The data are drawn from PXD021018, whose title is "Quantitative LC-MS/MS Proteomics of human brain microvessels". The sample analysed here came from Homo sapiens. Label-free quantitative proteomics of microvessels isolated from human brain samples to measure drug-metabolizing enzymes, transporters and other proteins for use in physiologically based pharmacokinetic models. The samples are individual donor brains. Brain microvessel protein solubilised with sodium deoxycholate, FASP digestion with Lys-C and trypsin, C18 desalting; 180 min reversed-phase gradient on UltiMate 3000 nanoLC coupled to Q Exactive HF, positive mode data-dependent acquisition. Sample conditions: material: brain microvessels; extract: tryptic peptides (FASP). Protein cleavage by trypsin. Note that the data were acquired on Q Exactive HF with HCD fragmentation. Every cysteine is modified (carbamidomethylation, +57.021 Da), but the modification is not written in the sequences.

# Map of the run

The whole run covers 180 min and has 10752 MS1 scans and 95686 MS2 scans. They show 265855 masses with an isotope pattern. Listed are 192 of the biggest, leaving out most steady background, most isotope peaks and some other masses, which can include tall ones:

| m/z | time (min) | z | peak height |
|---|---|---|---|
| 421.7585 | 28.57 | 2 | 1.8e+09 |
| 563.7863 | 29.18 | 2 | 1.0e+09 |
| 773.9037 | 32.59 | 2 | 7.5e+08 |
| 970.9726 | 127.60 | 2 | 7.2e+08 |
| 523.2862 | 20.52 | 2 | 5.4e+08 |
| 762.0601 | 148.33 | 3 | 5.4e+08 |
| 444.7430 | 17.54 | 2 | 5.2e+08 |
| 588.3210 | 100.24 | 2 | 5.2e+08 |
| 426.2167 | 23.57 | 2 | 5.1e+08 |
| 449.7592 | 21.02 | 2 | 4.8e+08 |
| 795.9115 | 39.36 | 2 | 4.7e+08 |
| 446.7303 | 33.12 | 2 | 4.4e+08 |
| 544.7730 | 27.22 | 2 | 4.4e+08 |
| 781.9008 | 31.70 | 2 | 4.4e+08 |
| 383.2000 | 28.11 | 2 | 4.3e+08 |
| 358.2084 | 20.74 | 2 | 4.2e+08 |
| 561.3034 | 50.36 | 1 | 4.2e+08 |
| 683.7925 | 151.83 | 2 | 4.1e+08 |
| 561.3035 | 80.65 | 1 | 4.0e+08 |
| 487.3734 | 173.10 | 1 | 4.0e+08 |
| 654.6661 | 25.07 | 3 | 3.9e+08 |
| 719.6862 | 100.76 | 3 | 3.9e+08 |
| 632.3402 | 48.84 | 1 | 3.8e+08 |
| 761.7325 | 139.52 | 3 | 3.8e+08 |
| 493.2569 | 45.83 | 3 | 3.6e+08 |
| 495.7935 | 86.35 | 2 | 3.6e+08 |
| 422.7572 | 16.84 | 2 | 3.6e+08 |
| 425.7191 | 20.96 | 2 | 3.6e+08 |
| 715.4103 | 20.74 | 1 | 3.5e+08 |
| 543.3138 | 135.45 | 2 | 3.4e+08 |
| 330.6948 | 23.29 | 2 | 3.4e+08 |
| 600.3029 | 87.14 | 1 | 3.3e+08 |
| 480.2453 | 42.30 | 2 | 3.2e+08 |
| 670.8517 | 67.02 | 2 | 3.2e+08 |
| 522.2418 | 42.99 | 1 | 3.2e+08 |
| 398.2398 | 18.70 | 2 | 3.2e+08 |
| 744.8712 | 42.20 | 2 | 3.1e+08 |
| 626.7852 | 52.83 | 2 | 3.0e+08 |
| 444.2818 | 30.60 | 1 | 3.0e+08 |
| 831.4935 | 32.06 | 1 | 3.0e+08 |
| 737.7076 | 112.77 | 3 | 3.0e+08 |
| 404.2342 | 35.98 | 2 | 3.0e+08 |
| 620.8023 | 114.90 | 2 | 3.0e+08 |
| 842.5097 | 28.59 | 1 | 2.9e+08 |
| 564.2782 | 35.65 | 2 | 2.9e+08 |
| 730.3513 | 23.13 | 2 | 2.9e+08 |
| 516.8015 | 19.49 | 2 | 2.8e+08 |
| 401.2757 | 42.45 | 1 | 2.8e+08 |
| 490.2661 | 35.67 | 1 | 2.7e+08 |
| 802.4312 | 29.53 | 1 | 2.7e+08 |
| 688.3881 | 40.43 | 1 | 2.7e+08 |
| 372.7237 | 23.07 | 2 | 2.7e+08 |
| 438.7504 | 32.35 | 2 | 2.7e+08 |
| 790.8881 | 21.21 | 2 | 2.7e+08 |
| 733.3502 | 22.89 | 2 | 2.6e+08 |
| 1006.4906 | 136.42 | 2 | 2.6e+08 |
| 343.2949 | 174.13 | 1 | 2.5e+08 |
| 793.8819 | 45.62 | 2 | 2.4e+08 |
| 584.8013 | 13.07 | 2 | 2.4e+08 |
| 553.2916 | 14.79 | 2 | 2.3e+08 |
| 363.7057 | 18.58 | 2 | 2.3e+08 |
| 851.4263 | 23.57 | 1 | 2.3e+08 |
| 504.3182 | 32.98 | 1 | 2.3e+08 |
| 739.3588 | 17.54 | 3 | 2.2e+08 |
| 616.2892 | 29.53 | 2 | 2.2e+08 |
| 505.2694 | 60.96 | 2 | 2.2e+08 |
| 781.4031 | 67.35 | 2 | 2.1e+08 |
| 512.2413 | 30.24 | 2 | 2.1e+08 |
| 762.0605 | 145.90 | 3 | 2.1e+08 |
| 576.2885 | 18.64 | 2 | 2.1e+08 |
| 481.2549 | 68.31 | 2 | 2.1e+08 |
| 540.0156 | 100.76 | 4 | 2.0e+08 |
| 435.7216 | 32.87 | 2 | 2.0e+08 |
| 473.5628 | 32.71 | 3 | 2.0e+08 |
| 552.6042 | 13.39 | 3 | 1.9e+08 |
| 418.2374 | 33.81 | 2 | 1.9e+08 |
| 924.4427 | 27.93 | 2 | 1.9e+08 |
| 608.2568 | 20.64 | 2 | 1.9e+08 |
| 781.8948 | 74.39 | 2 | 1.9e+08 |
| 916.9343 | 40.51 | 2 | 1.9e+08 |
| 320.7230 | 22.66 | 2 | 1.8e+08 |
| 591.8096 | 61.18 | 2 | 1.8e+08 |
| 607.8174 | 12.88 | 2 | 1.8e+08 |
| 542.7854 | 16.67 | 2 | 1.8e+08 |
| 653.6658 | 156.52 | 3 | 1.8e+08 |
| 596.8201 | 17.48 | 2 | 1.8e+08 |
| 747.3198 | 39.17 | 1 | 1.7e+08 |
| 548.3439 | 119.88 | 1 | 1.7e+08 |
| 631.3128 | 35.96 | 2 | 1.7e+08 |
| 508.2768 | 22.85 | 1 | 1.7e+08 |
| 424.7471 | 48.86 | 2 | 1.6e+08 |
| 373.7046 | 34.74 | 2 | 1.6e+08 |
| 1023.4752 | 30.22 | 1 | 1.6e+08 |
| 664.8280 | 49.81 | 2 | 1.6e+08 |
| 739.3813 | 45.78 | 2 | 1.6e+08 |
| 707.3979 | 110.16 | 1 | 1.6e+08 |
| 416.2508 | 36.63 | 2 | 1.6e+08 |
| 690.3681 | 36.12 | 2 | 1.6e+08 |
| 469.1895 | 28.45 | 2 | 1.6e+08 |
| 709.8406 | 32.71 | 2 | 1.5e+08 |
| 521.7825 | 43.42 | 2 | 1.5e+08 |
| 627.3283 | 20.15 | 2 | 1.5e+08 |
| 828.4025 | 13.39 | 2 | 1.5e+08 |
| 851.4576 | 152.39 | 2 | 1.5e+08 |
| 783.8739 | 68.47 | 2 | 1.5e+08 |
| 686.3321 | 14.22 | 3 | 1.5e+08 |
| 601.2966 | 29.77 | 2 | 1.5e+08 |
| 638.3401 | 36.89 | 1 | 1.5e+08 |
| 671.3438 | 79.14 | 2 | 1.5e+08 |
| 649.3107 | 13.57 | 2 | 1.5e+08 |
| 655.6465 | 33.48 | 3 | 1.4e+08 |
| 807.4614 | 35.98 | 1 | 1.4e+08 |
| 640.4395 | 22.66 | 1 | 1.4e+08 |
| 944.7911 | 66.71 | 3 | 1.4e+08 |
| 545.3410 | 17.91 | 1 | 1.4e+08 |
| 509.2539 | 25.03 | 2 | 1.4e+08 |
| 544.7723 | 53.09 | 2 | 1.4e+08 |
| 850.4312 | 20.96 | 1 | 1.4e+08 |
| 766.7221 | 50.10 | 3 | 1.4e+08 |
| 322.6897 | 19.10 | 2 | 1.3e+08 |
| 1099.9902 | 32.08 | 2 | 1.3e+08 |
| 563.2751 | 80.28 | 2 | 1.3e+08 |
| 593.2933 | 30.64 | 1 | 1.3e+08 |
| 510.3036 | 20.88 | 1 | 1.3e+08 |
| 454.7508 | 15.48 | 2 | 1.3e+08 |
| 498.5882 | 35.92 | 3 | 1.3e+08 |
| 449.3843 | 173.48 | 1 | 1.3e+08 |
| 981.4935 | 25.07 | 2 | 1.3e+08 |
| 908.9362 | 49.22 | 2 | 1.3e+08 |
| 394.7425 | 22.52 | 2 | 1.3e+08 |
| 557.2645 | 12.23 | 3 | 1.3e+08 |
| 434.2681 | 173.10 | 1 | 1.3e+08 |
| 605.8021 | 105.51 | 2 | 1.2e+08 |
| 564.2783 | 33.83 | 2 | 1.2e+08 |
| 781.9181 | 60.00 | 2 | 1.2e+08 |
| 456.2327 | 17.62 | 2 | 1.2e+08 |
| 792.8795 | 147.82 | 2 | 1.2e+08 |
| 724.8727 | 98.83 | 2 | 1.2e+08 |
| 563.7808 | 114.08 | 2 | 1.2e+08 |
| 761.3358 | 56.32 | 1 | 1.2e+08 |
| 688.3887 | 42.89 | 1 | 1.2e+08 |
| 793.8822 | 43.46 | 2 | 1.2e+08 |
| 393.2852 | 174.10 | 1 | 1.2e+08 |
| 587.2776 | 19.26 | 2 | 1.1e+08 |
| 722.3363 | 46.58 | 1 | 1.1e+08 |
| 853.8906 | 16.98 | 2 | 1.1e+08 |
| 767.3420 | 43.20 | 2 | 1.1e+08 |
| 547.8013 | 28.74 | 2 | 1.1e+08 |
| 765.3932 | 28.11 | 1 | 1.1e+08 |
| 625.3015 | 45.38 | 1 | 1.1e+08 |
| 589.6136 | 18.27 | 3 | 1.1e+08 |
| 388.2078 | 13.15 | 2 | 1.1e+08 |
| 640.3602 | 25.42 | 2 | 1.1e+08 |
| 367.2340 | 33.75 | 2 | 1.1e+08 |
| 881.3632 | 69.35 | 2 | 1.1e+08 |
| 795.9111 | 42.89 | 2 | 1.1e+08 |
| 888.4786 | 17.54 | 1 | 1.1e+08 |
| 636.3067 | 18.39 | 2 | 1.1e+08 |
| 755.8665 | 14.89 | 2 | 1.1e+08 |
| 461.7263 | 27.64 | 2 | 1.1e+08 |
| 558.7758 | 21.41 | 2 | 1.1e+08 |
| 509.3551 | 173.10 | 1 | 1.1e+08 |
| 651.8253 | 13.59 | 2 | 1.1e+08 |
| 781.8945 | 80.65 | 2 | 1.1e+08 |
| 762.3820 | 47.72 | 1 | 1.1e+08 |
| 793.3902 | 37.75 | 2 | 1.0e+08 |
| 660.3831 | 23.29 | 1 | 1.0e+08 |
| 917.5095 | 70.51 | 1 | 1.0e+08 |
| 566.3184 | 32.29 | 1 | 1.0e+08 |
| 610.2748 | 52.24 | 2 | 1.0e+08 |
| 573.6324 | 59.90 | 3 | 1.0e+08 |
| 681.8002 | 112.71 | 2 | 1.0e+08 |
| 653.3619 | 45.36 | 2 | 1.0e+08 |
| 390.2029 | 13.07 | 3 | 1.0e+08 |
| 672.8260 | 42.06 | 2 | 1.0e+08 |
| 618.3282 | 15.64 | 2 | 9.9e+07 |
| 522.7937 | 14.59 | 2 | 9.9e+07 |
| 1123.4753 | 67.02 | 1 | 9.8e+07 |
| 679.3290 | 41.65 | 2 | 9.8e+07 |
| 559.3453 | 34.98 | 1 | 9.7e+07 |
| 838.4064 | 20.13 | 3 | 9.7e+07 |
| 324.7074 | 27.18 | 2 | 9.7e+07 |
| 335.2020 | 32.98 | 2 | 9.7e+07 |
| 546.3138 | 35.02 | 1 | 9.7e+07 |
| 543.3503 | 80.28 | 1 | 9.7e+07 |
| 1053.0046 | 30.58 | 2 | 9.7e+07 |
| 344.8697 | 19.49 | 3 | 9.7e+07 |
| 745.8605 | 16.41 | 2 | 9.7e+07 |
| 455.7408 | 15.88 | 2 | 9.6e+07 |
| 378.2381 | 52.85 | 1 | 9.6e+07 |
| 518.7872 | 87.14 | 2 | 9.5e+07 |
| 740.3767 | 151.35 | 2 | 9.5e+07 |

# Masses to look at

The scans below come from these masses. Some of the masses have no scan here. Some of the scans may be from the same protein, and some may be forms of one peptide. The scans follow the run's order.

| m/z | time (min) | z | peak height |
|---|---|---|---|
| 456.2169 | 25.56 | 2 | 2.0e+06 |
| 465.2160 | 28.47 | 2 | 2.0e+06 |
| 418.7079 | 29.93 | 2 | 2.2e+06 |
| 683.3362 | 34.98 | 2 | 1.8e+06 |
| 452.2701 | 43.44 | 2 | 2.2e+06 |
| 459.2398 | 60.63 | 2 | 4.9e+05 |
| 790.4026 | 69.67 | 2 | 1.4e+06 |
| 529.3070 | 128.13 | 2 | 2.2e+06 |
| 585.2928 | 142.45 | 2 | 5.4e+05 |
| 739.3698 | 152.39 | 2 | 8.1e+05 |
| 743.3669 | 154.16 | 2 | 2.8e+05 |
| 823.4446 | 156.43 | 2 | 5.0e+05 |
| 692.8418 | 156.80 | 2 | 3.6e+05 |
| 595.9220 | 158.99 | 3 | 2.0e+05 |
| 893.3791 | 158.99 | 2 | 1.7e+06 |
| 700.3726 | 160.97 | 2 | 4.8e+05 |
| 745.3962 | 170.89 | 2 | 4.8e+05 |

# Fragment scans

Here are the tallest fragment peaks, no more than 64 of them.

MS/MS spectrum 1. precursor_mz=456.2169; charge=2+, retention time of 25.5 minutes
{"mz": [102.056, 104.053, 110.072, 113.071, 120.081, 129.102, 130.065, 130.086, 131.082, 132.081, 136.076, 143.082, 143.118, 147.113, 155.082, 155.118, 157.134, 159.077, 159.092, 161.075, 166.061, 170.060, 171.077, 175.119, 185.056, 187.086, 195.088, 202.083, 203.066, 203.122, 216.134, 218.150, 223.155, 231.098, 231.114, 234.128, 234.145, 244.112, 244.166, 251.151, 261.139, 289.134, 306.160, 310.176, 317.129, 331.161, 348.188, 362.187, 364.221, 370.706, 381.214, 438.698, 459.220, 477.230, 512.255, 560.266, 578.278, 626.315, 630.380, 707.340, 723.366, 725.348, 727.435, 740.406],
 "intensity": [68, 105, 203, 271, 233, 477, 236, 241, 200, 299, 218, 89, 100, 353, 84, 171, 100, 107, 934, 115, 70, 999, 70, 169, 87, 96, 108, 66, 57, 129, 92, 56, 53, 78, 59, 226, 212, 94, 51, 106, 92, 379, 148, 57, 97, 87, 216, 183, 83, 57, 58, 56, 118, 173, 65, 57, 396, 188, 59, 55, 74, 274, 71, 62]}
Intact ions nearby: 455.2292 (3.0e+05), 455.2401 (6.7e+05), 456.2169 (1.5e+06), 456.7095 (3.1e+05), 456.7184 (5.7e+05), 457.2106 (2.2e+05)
Annotated peaks: 147.113 [y1 +K] | 234.145 [y2 +S] | 348.188 [y3 +N] | 477.230 [y4 +E] | 578.278 [y5 +T] | 725.348 [y6 +F] | 129.102 [y1-H2O] | 130.086 [y1-NH3] | 216.134 [y2-H2O] | 331.161 [y3-NH3] | 459.220 [y4-H2O] | 560.266 [y5-H2O] | 707.340 [y6-H2O] | 306.160 [a2] | 102.056 [imm E] | 120.081 [imm F] | 159.092 [imm W]
Peptide: WFTENSK (prob. 99%)

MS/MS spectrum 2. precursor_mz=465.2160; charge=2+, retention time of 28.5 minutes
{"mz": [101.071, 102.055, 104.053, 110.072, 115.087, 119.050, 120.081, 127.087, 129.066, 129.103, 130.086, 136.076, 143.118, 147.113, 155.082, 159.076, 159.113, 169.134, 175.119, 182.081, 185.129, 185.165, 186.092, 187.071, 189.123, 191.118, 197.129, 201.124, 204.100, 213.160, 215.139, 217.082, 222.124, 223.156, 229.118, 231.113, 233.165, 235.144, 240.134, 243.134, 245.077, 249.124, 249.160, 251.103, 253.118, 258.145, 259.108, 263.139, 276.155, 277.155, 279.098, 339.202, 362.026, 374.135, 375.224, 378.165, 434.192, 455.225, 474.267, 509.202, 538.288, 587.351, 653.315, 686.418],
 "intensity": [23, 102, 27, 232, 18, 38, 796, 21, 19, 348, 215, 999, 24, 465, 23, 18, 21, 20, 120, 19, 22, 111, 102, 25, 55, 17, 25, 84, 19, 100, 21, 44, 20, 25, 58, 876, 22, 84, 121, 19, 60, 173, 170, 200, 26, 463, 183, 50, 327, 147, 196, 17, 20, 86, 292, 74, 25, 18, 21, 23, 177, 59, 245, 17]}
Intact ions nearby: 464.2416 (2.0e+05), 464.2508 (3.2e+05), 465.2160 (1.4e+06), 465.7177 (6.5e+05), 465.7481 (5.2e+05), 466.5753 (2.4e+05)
Annotated peaks: 147.113 [y1 +K] | 276.155 [y2 +E] | 375.224 [y3 +V] | 538.288 [y4 +Y] | 653.315 [y5 +D] | 129.103 [y1-H2O] | 130.086 [y1-NH3] | 258.145 [y2-H2O] | 259.108 [b2-H2O] | 374.135 [b3-H2O] | 102.055 [a1] | 249.124 [a2] | 201.124 [int(VE-CO)] | 229.118 [int(VE)] | 235.144 [int(YV-CO)] | 251.103 [int(DY-CO)] | 263.139 [int(YV)] | 279.098 [int(DY)] | 378.165 [int(DYV)] | 120.081 [imm F] | 136.076 [imm Y]
Peptide: EFDYVEK (prob. 99%)

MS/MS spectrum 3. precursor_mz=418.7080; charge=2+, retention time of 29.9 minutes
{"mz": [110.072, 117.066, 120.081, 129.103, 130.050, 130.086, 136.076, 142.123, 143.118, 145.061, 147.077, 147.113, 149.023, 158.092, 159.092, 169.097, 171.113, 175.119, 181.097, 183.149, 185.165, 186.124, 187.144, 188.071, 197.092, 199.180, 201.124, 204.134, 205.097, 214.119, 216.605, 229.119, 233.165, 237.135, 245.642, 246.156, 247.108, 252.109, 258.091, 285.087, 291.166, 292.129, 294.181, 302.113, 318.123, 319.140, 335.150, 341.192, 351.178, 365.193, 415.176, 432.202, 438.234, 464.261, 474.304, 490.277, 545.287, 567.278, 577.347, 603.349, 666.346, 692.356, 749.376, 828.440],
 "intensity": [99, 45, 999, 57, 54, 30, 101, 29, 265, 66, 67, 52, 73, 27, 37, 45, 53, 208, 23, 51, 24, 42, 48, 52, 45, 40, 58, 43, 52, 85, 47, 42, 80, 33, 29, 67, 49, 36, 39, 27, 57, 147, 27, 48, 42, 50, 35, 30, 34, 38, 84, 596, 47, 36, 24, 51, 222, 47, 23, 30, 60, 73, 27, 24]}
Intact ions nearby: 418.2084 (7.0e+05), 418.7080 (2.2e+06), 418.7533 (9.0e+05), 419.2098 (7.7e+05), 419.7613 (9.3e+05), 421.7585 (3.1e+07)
Annotated peaks: 175.119 [y1 +R] | 335.150 [y2 +C] | 432.202 [y3 +P] | 545.287 [y4 +L] | 692.356 [y5 +F] | 749.376 [y6 +G] | 145.061 [b2 +SG] | 292.129 [b3 +F] | 158.092 [y1-NH3] | 318.123 [y2-NH3] | 415.176 [y3-NH3] | 117.066 [a2] | 205.097 [int(GF)] | 258.091 [int(PC)] | 120.081 [imm F]
Peptide: SGFLPCR (prob. 99%)

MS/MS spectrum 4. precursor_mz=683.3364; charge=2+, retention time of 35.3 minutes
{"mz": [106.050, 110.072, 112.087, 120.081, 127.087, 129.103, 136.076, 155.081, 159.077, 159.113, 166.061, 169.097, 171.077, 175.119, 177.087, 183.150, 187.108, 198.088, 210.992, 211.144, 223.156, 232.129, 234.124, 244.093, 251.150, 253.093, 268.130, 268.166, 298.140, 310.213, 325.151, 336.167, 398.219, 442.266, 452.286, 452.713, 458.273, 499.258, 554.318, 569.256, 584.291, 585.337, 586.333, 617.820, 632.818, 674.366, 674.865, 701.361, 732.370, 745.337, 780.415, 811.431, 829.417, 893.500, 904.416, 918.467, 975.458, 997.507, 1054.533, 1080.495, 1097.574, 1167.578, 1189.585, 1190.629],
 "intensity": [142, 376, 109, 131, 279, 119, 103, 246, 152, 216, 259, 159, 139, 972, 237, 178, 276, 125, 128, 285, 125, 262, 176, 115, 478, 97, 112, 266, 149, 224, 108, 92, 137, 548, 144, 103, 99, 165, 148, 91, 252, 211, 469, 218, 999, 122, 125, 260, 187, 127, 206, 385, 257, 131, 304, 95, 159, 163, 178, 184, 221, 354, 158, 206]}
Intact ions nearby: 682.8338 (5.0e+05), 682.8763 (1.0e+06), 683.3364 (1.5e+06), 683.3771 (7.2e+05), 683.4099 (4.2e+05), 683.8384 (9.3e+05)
Annotated peaks: 106.050 [y1 +S] | 177.087 [y2 +A] | 745.337 [y8] | 1080.495 [y11 +PTH] | 187.108 [b2 +VS] | 918.467 [b9] | 1189.585 [b12 +VGD] | 159.077 [y2-H2O] | 169.097 [b2-H2O] | 268.166 [b3-H2O] | 829.417 [b8-H2O] | 159.113 [a2] | 110.072 [imm H]
Peptide: VSVPTHPEAVGDAS (prob. 85%) or something else (prob. 15%)

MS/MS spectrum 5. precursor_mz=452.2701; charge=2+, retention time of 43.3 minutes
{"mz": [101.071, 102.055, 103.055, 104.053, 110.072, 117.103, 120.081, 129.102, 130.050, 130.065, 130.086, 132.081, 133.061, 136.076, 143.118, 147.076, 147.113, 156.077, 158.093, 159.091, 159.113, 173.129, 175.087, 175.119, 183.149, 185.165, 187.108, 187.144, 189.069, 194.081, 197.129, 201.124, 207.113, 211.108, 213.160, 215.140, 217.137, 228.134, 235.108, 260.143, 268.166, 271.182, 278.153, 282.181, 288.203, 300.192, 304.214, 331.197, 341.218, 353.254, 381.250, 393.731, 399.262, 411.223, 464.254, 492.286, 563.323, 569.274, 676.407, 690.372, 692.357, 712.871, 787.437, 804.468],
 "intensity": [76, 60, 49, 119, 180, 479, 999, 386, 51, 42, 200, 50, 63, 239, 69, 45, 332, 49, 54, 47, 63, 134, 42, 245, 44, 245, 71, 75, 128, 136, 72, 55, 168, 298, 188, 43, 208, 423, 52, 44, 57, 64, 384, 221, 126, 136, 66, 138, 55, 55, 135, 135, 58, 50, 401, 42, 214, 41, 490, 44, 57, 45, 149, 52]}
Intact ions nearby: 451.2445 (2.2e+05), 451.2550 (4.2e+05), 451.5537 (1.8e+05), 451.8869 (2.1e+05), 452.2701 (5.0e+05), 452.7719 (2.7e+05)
Annotated peaks: 147.113 [y1 +K] | 278.153 [y2 +M] | 464.254 [y4 +SV] | 563.323 [y5 +V] | 676.407 [y6 +L] | 804.468 [y7 +Q] | 228.134 [b2 +VQ] | 341.218 [b3 +L] | 129.102 [y1-H2O] | 130.086 [y1-NH3] | 260.143 [y2-H2O] | 787.437 [y7-NH3] | 393.731 [y7-H2O²⁺] | 211.108 [b2-NH3] | 282.181 [int(LVS-H2O)] | 300.192 [int(LVS)] | 399.262 [int(LVSV)] | 101.071 [imm Q] | 104.053 [imm M]
Peptide: VQLVSVMK (prob. 99%)

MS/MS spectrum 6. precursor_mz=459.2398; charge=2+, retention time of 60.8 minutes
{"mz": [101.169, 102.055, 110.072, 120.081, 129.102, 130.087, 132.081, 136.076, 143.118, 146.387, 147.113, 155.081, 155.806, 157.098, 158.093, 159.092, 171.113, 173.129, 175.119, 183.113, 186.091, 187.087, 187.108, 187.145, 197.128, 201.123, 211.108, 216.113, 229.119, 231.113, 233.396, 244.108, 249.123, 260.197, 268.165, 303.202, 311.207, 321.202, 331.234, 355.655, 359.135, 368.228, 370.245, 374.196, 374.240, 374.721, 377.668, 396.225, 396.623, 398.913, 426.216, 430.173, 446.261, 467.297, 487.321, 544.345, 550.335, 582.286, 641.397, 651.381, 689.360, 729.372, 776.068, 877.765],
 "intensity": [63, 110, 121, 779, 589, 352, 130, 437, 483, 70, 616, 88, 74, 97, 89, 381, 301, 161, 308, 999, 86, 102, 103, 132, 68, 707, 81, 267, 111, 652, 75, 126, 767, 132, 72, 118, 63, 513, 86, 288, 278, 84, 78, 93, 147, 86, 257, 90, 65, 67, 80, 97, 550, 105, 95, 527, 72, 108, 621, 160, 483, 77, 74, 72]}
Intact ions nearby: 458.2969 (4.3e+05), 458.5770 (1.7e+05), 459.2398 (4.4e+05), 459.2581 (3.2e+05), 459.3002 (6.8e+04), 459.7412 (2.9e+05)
Annotated peaks: 147.113 [y1 +K] | 260.197 [y2 +L] | 331.234 [y3 +A] | 446.261 [y4 +D] | 689.360 [y6 +GW] | 229.119 [b2 +EV] | 129.102 [y1-H2O] | 130.087 [y1-NH3] | 211.108 [b2-H2O] | 102.055 [a1] | 201.123 [a2] | 359.135 [int(GWD)] | 430.173 [int(GWDA)] | 159.092 [imm W]
Peptide: EVGWDALK (prob. 99%)

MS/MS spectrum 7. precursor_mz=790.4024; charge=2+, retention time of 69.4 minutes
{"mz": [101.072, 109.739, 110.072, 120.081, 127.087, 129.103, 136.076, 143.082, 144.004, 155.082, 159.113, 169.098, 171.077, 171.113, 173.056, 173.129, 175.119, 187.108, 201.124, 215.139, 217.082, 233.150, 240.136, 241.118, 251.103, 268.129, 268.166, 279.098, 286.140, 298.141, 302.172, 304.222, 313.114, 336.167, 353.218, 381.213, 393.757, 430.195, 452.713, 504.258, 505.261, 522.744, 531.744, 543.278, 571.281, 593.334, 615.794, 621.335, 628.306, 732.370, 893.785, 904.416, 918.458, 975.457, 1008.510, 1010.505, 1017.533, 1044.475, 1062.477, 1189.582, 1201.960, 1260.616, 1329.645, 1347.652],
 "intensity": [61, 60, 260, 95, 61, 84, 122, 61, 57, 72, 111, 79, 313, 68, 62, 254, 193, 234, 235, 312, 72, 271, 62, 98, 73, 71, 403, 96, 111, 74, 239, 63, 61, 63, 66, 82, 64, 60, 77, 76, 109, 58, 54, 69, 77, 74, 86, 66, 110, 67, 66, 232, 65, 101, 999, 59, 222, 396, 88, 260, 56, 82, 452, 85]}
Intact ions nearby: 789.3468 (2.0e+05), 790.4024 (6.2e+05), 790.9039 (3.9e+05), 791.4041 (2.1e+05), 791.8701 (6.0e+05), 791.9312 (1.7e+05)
Against scan 4, the neutral mass is about 214.13 Da heavier. The peaks in common include scan 4's b2, b9 and b12.
Annotated peaks: 233.150 [y2 +LT] | 187.108 [b2 +VS] | 621.335 [b6] | 918.458 [b9 +PEA] | 1017.533 [b10 +V] | 1189.582 [b12 +GD] | 1260.616 [b13 +A] | 1347.652 [b14 +S] | 215.139 [y2-H2O] | 302.172 [y3-H2O] | 169.098 [b2-H2O] | 268.166 [b3-H2O] | 1329.645 [b14-H2O] | 159.113 [a2] | 298.141 [int(PEA)] | 336.167 [int(PTH)] | 110.072 [imm H]
Peptide: VSVPTHPEAVGDASLT (prob. 90%)

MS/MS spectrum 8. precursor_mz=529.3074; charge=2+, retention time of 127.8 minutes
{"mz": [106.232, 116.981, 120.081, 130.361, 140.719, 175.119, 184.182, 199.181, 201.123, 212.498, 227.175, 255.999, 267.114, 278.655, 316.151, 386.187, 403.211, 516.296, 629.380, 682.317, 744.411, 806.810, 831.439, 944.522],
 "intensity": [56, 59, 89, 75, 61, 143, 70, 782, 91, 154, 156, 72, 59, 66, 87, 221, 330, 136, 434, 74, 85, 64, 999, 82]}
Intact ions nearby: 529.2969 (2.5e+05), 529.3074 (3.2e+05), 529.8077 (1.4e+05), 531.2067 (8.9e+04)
Annotated peaks: 175.119 [y1 +R] | 403.211 [y3 +PM] | 516.296 [y4 +L] | 629.380 [y5 +L] | 744.411 [y6 +D] | 831.439 [y7 +S] | 944.522 [y8 +L] | 227.175 [b2 +LL] | 386.187 [y3-NH3] | 199.181 [a2] | 201.123 [int(LS)] | 316.151 [int(LSD)]
Peptide: LLSDLLPMR (prob. 99%)

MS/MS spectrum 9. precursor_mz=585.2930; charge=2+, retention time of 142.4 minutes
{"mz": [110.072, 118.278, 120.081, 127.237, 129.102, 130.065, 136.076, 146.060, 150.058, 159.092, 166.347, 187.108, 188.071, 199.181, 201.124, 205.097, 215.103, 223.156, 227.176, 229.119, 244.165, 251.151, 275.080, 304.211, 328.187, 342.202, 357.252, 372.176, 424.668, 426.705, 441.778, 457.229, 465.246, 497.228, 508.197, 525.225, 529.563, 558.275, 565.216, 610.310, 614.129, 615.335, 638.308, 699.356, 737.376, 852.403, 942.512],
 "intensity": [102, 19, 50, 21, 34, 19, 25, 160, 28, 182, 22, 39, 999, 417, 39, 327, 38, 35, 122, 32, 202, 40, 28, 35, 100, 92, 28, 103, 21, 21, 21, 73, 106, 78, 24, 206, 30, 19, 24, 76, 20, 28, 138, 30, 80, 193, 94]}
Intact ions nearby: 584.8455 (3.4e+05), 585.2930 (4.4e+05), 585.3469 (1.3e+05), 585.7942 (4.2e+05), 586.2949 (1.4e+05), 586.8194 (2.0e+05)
Annotated peaks: 205.097 [y1 +W] | 275.080 [b2 +CN] | 525.225 [b4 +LH] | 638.308 [b5 +L] | 737.376 [b6 +V] | 852.403 [b7 +D] | 426.705 [b7²⁺] | 508.197 [b4-NH3] | 497.228 [a4] | 610.310 [a5] | 328.187 [int(LVD)] | 465.246 [int(HLVD)] | 110.072 [imm H] | 159.092 [imm W]
Peptide: CNLHLVDIW (prob. 99%)

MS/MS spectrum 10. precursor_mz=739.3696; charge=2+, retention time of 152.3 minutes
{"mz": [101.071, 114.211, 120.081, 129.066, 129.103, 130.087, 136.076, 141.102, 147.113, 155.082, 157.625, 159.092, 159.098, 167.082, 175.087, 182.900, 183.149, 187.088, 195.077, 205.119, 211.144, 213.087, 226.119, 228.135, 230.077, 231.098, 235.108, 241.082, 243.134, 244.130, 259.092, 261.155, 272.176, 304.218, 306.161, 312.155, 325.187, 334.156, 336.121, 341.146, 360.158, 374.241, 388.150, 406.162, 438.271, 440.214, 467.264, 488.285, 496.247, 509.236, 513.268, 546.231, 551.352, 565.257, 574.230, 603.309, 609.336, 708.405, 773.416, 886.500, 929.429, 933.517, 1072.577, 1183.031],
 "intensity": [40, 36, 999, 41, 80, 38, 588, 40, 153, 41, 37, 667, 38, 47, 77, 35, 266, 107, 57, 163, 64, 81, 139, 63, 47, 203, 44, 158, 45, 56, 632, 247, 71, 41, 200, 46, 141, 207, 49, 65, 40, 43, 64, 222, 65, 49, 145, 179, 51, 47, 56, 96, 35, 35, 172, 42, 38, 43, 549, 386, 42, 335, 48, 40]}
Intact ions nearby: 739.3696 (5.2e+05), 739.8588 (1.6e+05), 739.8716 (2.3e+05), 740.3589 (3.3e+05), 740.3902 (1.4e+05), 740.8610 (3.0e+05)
Annotated peaks: 147.113 [y1 +K] | 261.155 [y2 +N] | 374.241 [y3 +L] | 488.285 [y4 +N] | 603.309 [y5 +D] | 773.416 [y7 +GL] | 886.500 [y8 +L] | 1072.577 [y9 +W] | 259.092 [b2 +EE] | 406.162 [b3 +F] | 129.103 [y1-H2O] | 130.087 [y1-NH3] | 244.130 [y2-NH3] | 241.082 [b2-H2O] | 388.150 [b3-H2O] | 574.230 [b4-H2O] | 231.098 [a2] | 228.135 [int(NL)] | 230.077 [int(DN)] | 306.161 [int(FW-CO)] | 334.156 [int(FW)] | 120.081 [imm F] | 159.092 [imm W]
Peptide: EEFWLGLDNLNK (prob. 99%)

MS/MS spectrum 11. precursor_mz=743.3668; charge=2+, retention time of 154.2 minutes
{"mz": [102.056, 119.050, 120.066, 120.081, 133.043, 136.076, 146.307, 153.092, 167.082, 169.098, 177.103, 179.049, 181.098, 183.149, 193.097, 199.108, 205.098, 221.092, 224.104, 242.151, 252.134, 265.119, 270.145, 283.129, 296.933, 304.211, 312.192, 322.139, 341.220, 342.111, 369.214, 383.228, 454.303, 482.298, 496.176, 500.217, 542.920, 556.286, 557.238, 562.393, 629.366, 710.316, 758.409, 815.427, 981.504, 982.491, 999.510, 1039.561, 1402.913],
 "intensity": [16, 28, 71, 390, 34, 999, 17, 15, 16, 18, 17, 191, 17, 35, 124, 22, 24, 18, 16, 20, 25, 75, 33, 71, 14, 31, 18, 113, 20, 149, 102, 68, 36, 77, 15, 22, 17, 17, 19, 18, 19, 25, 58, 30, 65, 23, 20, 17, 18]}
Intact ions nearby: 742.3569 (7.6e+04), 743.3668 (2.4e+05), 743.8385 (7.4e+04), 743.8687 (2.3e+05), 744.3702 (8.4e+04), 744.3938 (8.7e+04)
Annotated peaks: 120.066 [y1 +T] | 283.129 [y2 +Y] | 312.192 [b3 +LPT] | 383.228 [b4 +A] | 482.298 [b5 +V] | 629.366 [b6 +F] | 758.409 [b7 +E] | 815.427 [b8 +G] | 999.510 [b10 +PS] | 102.056 [y1-H2O] | 265.119 [y2-H2O] | 322.139 [y3-H2O] | 710.316 [y7-H2O] | 981.504 [b10-H2O] | 183.149 [a2] | 454.303 [a5] | 177.103 [int(FG-CO)] | 181.098 [int(PT-H2O)] | 193.097 [int(GY-CO)] | 199.108 [int(PT)] | 205.098 [int(FG)] | 221.092 [int(GY)] | 252.134 [int(PTA-H2O)] | 270.145 [int(PTA)] | 369.214 [int(PTAV)] | 120.081 [imm F] | 136.076 [imm Y]
Peptide: LPTAVFEGPSFGYT (prob. 99%)

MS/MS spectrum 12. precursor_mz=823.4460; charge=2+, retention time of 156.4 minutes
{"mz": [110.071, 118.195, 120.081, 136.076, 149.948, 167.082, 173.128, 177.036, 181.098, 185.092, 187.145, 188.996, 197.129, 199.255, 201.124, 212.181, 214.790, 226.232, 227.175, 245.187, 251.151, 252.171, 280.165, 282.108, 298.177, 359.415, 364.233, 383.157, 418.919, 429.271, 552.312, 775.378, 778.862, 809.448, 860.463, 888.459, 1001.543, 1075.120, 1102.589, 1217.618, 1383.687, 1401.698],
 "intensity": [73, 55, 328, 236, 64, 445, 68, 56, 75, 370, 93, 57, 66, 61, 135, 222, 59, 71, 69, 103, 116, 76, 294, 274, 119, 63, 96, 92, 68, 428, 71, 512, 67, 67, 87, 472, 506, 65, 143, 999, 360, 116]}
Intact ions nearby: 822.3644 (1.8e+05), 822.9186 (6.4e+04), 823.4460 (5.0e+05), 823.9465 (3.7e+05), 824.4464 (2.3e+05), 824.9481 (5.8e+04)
Annotated peaks: 245.187 [y2 +IL] | 429.271 [y4 +PS] | 775.378 [b7] | 888.459 [b8 +L] | 1001.543 [b9 +I] | 1102.589 [b10 +T] | 1217.618 [b11 +D] | 1401.698 [b13 +PS] | 227.175 [y2-H2O] | 1383.687 [b13-H2O] | 860.463 [a8] | 167.082 [int(PS-H2O)] | 173.128 [int(SI-CO)] | 185.092 [int(PS)] | 201.124 [int(SI)] | 280.165 [int(PSI-H2O)] | 298.177 [int(PSI)]
Peptide: RTSIGMELITDPSIL (prob. 90%)

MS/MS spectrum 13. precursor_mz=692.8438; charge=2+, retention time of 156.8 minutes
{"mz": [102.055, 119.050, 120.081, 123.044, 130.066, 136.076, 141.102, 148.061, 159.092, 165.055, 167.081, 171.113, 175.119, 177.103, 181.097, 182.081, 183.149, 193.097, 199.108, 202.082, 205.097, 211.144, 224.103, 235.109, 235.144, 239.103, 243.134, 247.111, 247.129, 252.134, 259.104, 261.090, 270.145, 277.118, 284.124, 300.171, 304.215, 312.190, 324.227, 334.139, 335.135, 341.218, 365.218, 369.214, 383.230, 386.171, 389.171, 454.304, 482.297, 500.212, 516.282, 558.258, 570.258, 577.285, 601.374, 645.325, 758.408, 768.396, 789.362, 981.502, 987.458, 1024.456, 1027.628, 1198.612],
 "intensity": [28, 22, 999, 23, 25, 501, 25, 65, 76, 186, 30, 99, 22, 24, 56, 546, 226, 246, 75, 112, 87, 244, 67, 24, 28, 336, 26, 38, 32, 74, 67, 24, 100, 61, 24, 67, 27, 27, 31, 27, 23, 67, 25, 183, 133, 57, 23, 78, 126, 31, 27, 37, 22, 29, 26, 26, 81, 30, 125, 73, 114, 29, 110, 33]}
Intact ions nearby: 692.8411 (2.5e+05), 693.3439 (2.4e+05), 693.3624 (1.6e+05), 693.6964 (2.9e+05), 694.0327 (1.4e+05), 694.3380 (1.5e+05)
Compared with scan 11, the neutral mass is about 101.05 Da lighter. Shared peaks include that scan's b3, b4, b5 and b7. Moved by the same mass: scan 11's y2 to 182.081 (y1 here).
Annotated peaks: 182.081 [y1 +Y] | 239.103 [y2 +G] | 386.171 [y3 +F] | 570.258 [y5 +PS] | 211.144 [b2 +LP] | 312.190 [b3 +T] | 383.230 [b4 +A] | 482.297 [b5 +V] | 758.408 [b7 +FE] | 365.218 [b4-H2O] | 981.502 [b10-H2O] | 183.149 [a2] | 454.304 [a5] | 171.113 [int(AV)] | 177.103 [int(FG-CO)] | 181.097 [int(PT-H2O)] | 199.108 [int(PT)] | 205.097 [int(FG)] | 235.109 [int(SF)] | 252.134 [int(PTA-H2O)] | 270.145 [int(PTA)] | 277.118 [int(FE)] | 284.124 [int(EGP)] | 334.139 [int(FEG)] | 369.214 [int(PTAV)] | 516.282 [int(PTAVF)] | 645.325 [int(PTAVFE)] | 102.055 [imm E] | 120.081 [imm F] | 136.076 [imm Y]
Peptide: LPTAVFEGPSFGY (prob. 99%)

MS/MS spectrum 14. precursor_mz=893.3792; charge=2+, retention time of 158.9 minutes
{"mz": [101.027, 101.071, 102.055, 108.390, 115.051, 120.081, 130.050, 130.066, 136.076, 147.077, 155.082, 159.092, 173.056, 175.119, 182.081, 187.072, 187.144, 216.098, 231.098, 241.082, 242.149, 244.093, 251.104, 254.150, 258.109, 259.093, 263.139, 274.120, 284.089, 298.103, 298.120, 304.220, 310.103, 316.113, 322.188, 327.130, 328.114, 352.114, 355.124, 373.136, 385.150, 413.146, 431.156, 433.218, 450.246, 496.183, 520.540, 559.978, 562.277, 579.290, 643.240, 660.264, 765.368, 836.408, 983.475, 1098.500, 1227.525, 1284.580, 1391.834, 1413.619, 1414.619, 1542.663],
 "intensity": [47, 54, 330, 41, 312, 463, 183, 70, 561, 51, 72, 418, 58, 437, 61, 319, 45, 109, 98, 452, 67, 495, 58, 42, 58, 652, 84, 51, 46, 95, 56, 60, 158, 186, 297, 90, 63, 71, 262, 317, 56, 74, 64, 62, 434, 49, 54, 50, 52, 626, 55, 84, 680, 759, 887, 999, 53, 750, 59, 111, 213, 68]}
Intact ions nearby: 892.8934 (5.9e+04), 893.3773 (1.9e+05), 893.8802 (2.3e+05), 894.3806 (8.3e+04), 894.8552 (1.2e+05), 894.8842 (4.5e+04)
Annotated peaks: 175.119 [y1 +R] | 322.188 [y2 +F] | 450.246 [y3 +Q] | 579.290 [y4 +E] | 765.368 [y5 +W] | 836.408 [y6 +A] | 983.475 [y7 +F] | 1098.500 [y8 +D] | 1284.580 [y9 +W] | 1413.619 [y10 +E] | 1542.663 [y11 +E] | 115.051 [b2 +GG] | 244.093 [b3 +E] | 373.136 [b4 +E] | 433.218 [y3-NH3] | 355.124 [b4-H2O] | 216.098 [a3] | 187.072 [int(GE)] | 231.098 [int(EE-CO)] | 241.082 [int(EE-H2O)] | 258.109 [int(EQ)] | 259.093 [int(EE)] | 298.103 [int(GEE-H2O)] | 316.113 [int(GEE)] | 413.146 [int(EWD-H2O)] | 431.156 [int(EWD)] | 101.071 [imm Q] | 102.055 [imm E] | 120.081 [imm F] | 159.092 [imm W]
Peptide: GGEEEWDFAWEQFR (prob. 99%)

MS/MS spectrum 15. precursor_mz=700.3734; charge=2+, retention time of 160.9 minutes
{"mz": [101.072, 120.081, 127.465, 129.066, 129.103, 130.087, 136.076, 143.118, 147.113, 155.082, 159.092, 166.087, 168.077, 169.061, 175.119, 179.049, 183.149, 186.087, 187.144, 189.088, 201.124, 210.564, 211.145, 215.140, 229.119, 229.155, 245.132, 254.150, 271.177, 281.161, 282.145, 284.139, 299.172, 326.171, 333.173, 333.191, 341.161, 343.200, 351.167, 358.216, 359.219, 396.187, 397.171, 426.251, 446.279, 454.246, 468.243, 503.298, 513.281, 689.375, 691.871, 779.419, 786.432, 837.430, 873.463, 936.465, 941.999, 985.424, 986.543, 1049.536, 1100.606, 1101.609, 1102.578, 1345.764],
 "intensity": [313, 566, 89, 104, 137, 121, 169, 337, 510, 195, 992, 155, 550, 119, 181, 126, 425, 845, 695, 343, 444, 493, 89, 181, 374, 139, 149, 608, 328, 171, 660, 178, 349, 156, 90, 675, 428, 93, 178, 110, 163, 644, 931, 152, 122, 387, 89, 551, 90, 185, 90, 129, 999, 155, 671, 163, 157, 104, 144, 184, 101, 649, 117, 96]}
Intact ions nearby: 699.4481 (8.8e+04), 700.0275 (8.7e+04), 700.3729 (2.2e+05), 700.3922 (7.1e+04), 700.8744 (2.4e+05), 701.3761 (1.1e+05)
Annotated peaks: 147.113 [y1 +K] | 333.191 [y2 +W] | 446.279 [y3 +L] | 503.298 [y4 +G] | 689.375 [y5 +W] | 786.432 [y6 +P] | 873.463 [y7 +S] | 986.543 [y8 +L] | 186.087 [b2 +QG] | 299.172 [b3 +I] | 129.103 [y1-H2O] | 130.087 [y1-NH3] | 168.077 [b2-H2O] | 169.061 [b2-NH3] | 281.161 [b3-H2O] | 282.145 [b3-NH3] | 396.187 [b4-H2O] | 397.171 [b4-NH3] | 936.465 [b9-H2O] | 1049.536 [b10-H2O] | 101.072 [a1] | 271.177 [a3] | 201.124 [int(LS)] | 229.119 [int(ID)] | 284.139 [int(PW)] | 341.161 [int(PWG)] | 454.246 [int(PWGL)] | 159.092 [imm W]
Peptide: QGIDLSPWGLWK (prob. 99%)

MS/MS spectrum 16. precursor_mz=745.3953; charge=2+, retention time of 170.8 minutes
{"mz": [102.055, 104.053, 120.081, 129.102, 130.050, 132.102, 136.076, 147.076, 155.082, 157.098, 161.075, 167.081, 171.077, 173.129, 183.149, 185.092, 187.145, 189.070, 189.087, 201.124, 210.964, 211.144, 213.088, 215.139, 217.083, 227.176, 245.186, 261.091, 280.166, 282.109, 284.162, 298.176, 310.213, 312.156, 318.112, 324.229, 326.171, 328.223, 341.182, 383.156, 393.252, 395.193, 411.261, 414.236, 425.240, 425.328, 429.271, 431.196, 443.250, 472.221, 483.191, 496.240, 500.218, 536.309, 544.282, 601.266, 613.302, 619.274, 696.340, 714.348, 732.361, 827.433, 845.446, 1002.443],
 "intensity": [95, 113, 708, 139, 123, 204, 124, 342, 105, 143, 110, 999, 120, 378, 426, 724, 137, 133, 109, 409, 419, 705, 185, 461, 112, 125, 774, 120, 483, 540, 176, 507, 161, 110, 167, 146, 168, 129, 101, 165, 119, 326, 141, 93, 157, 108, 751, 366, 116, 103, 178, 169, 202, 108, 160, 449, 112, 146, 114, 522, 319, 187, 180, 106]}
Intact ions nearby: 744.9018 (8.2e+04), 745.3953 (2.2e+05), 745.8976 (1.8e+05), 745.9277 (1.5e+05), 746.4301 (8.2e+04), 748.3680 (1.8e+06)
Against scan 12, this peptide measures about 156.10 Da lighter. The peaks in common include that scan's y2 and y4. Shifted by that mass: scan 12's b7 to 619.274 (b6 here), b8 to 732.361 (b7 here), b9 to 845.446 (b8 here).
Annotated peaks: 132.102 [y1 +L] | 245.186 [y2 +I] | 429.271 [y4 +PS] | 189.087 [b2 +TS] | 619.274 [b6] | 732.361 [b7 +L] | 845.446 [b8 +I] | 227.176 [y2-H2O] | 411.261 [y4-H2O] | 171.077 [b2-H2O] | 284.162 [b3-H2O] | 341.182 [b4-H2O] | 472.221 [b5-H2O] | 601.266 [b6-H2O] | 714.348 [b7-H2O] | 827.433 [b8-H2O] | 280.166 [int(PSI-H2O)] | 298.176 [int(PSI)] | 310.213 [int(LIT-H2O)] | 318.112 [int(GME)] | 328.223 [int(LIT)] | 431.196 [int(IGME)] | 443.250 [int(LITD)] | 102.055 [imm E] | 104.053 [imm M]
Peptide: TSIGMELITDPSIL (prob. 99%)

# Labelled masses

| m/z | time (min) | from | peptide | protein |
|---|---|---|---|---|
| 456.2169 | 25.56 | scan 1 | WFTENSK | ANPEP |
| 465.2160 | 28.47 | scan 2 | EFDYVEK | ANPEP |
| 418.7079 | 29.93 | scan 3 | SGFLPCR | ABCG2 |
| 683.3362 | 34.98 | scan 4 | VSVPTHPEAVGDAS | VCAN |
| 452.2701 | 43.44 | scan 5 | VQLVSVMK | NCDN |
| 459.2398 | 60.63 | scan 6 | EVGWDALK | TNC |
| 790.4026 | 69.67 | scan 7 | VSVPTHPEAVGDASLT | VCAN |
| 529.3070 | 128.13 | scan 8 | LLSDLLPMR | ABCG2 |
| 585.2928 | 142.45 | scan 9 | CNLHLVDIW | DTNA (or a close relative) |
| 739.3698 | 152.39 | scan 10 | EEFWLGLDNLNK | TNC |
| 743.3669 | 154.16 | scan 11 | LPTAVFEGPSFGYT | DTNA (or a close relative) |
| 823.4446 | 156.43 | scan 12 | RTSIGMELITDPSIL | ABCG2 |
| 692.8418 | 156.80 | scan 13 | LPTAVFEGPSFGY | DTNA (or a close relative) |
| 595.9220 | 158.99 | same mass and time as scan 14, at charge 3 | GGEEEWDFAWEQFR | ANPEP |
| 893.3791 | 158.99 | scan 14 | GGEEEWDFAWEQFR | ANPEP |
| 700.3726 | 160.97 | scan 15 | QGIDLSPWGLWK | ABCG2 |
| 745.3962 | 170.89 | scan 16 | TSIGMELITDPSIL | ABCG2 |

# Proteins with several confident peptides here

- Scans 1, 2 and 14: 3 peptides of Aminopeptidase N (ANPEP, P15144). These scans cover residues 286-292, 804-817 and 961-967 of its 967 residues.
- Scans 3, 8, 12, 15 and 16: 5 peptides of Broad substrate specificity ATP-binding cassette transporter ABCG2 (ABCG2, Q9UNQ0). These scans cover residues 50-56, 193-207, 474-482 and 617-628 of its 655 residues.
- Scans 4 and 7: 2 peptides of Versican core protein (VCAN, P13611). These scans cover residues 101-116 of its 3396 residues.
- Scans 6 and 10: 2 peptides of Tenascin (TNC, P24821). These scans cover residues 1175-1182 and 2052-2063 of its 2201 residues.
- Scans 9, 11 and 13: 3 peptides of Dystrobrevin alpha (DTNA, Q9Y4J8). These scans cover residues 48-56 and 177-190 of its 743 residues. Each could also come from a close relative.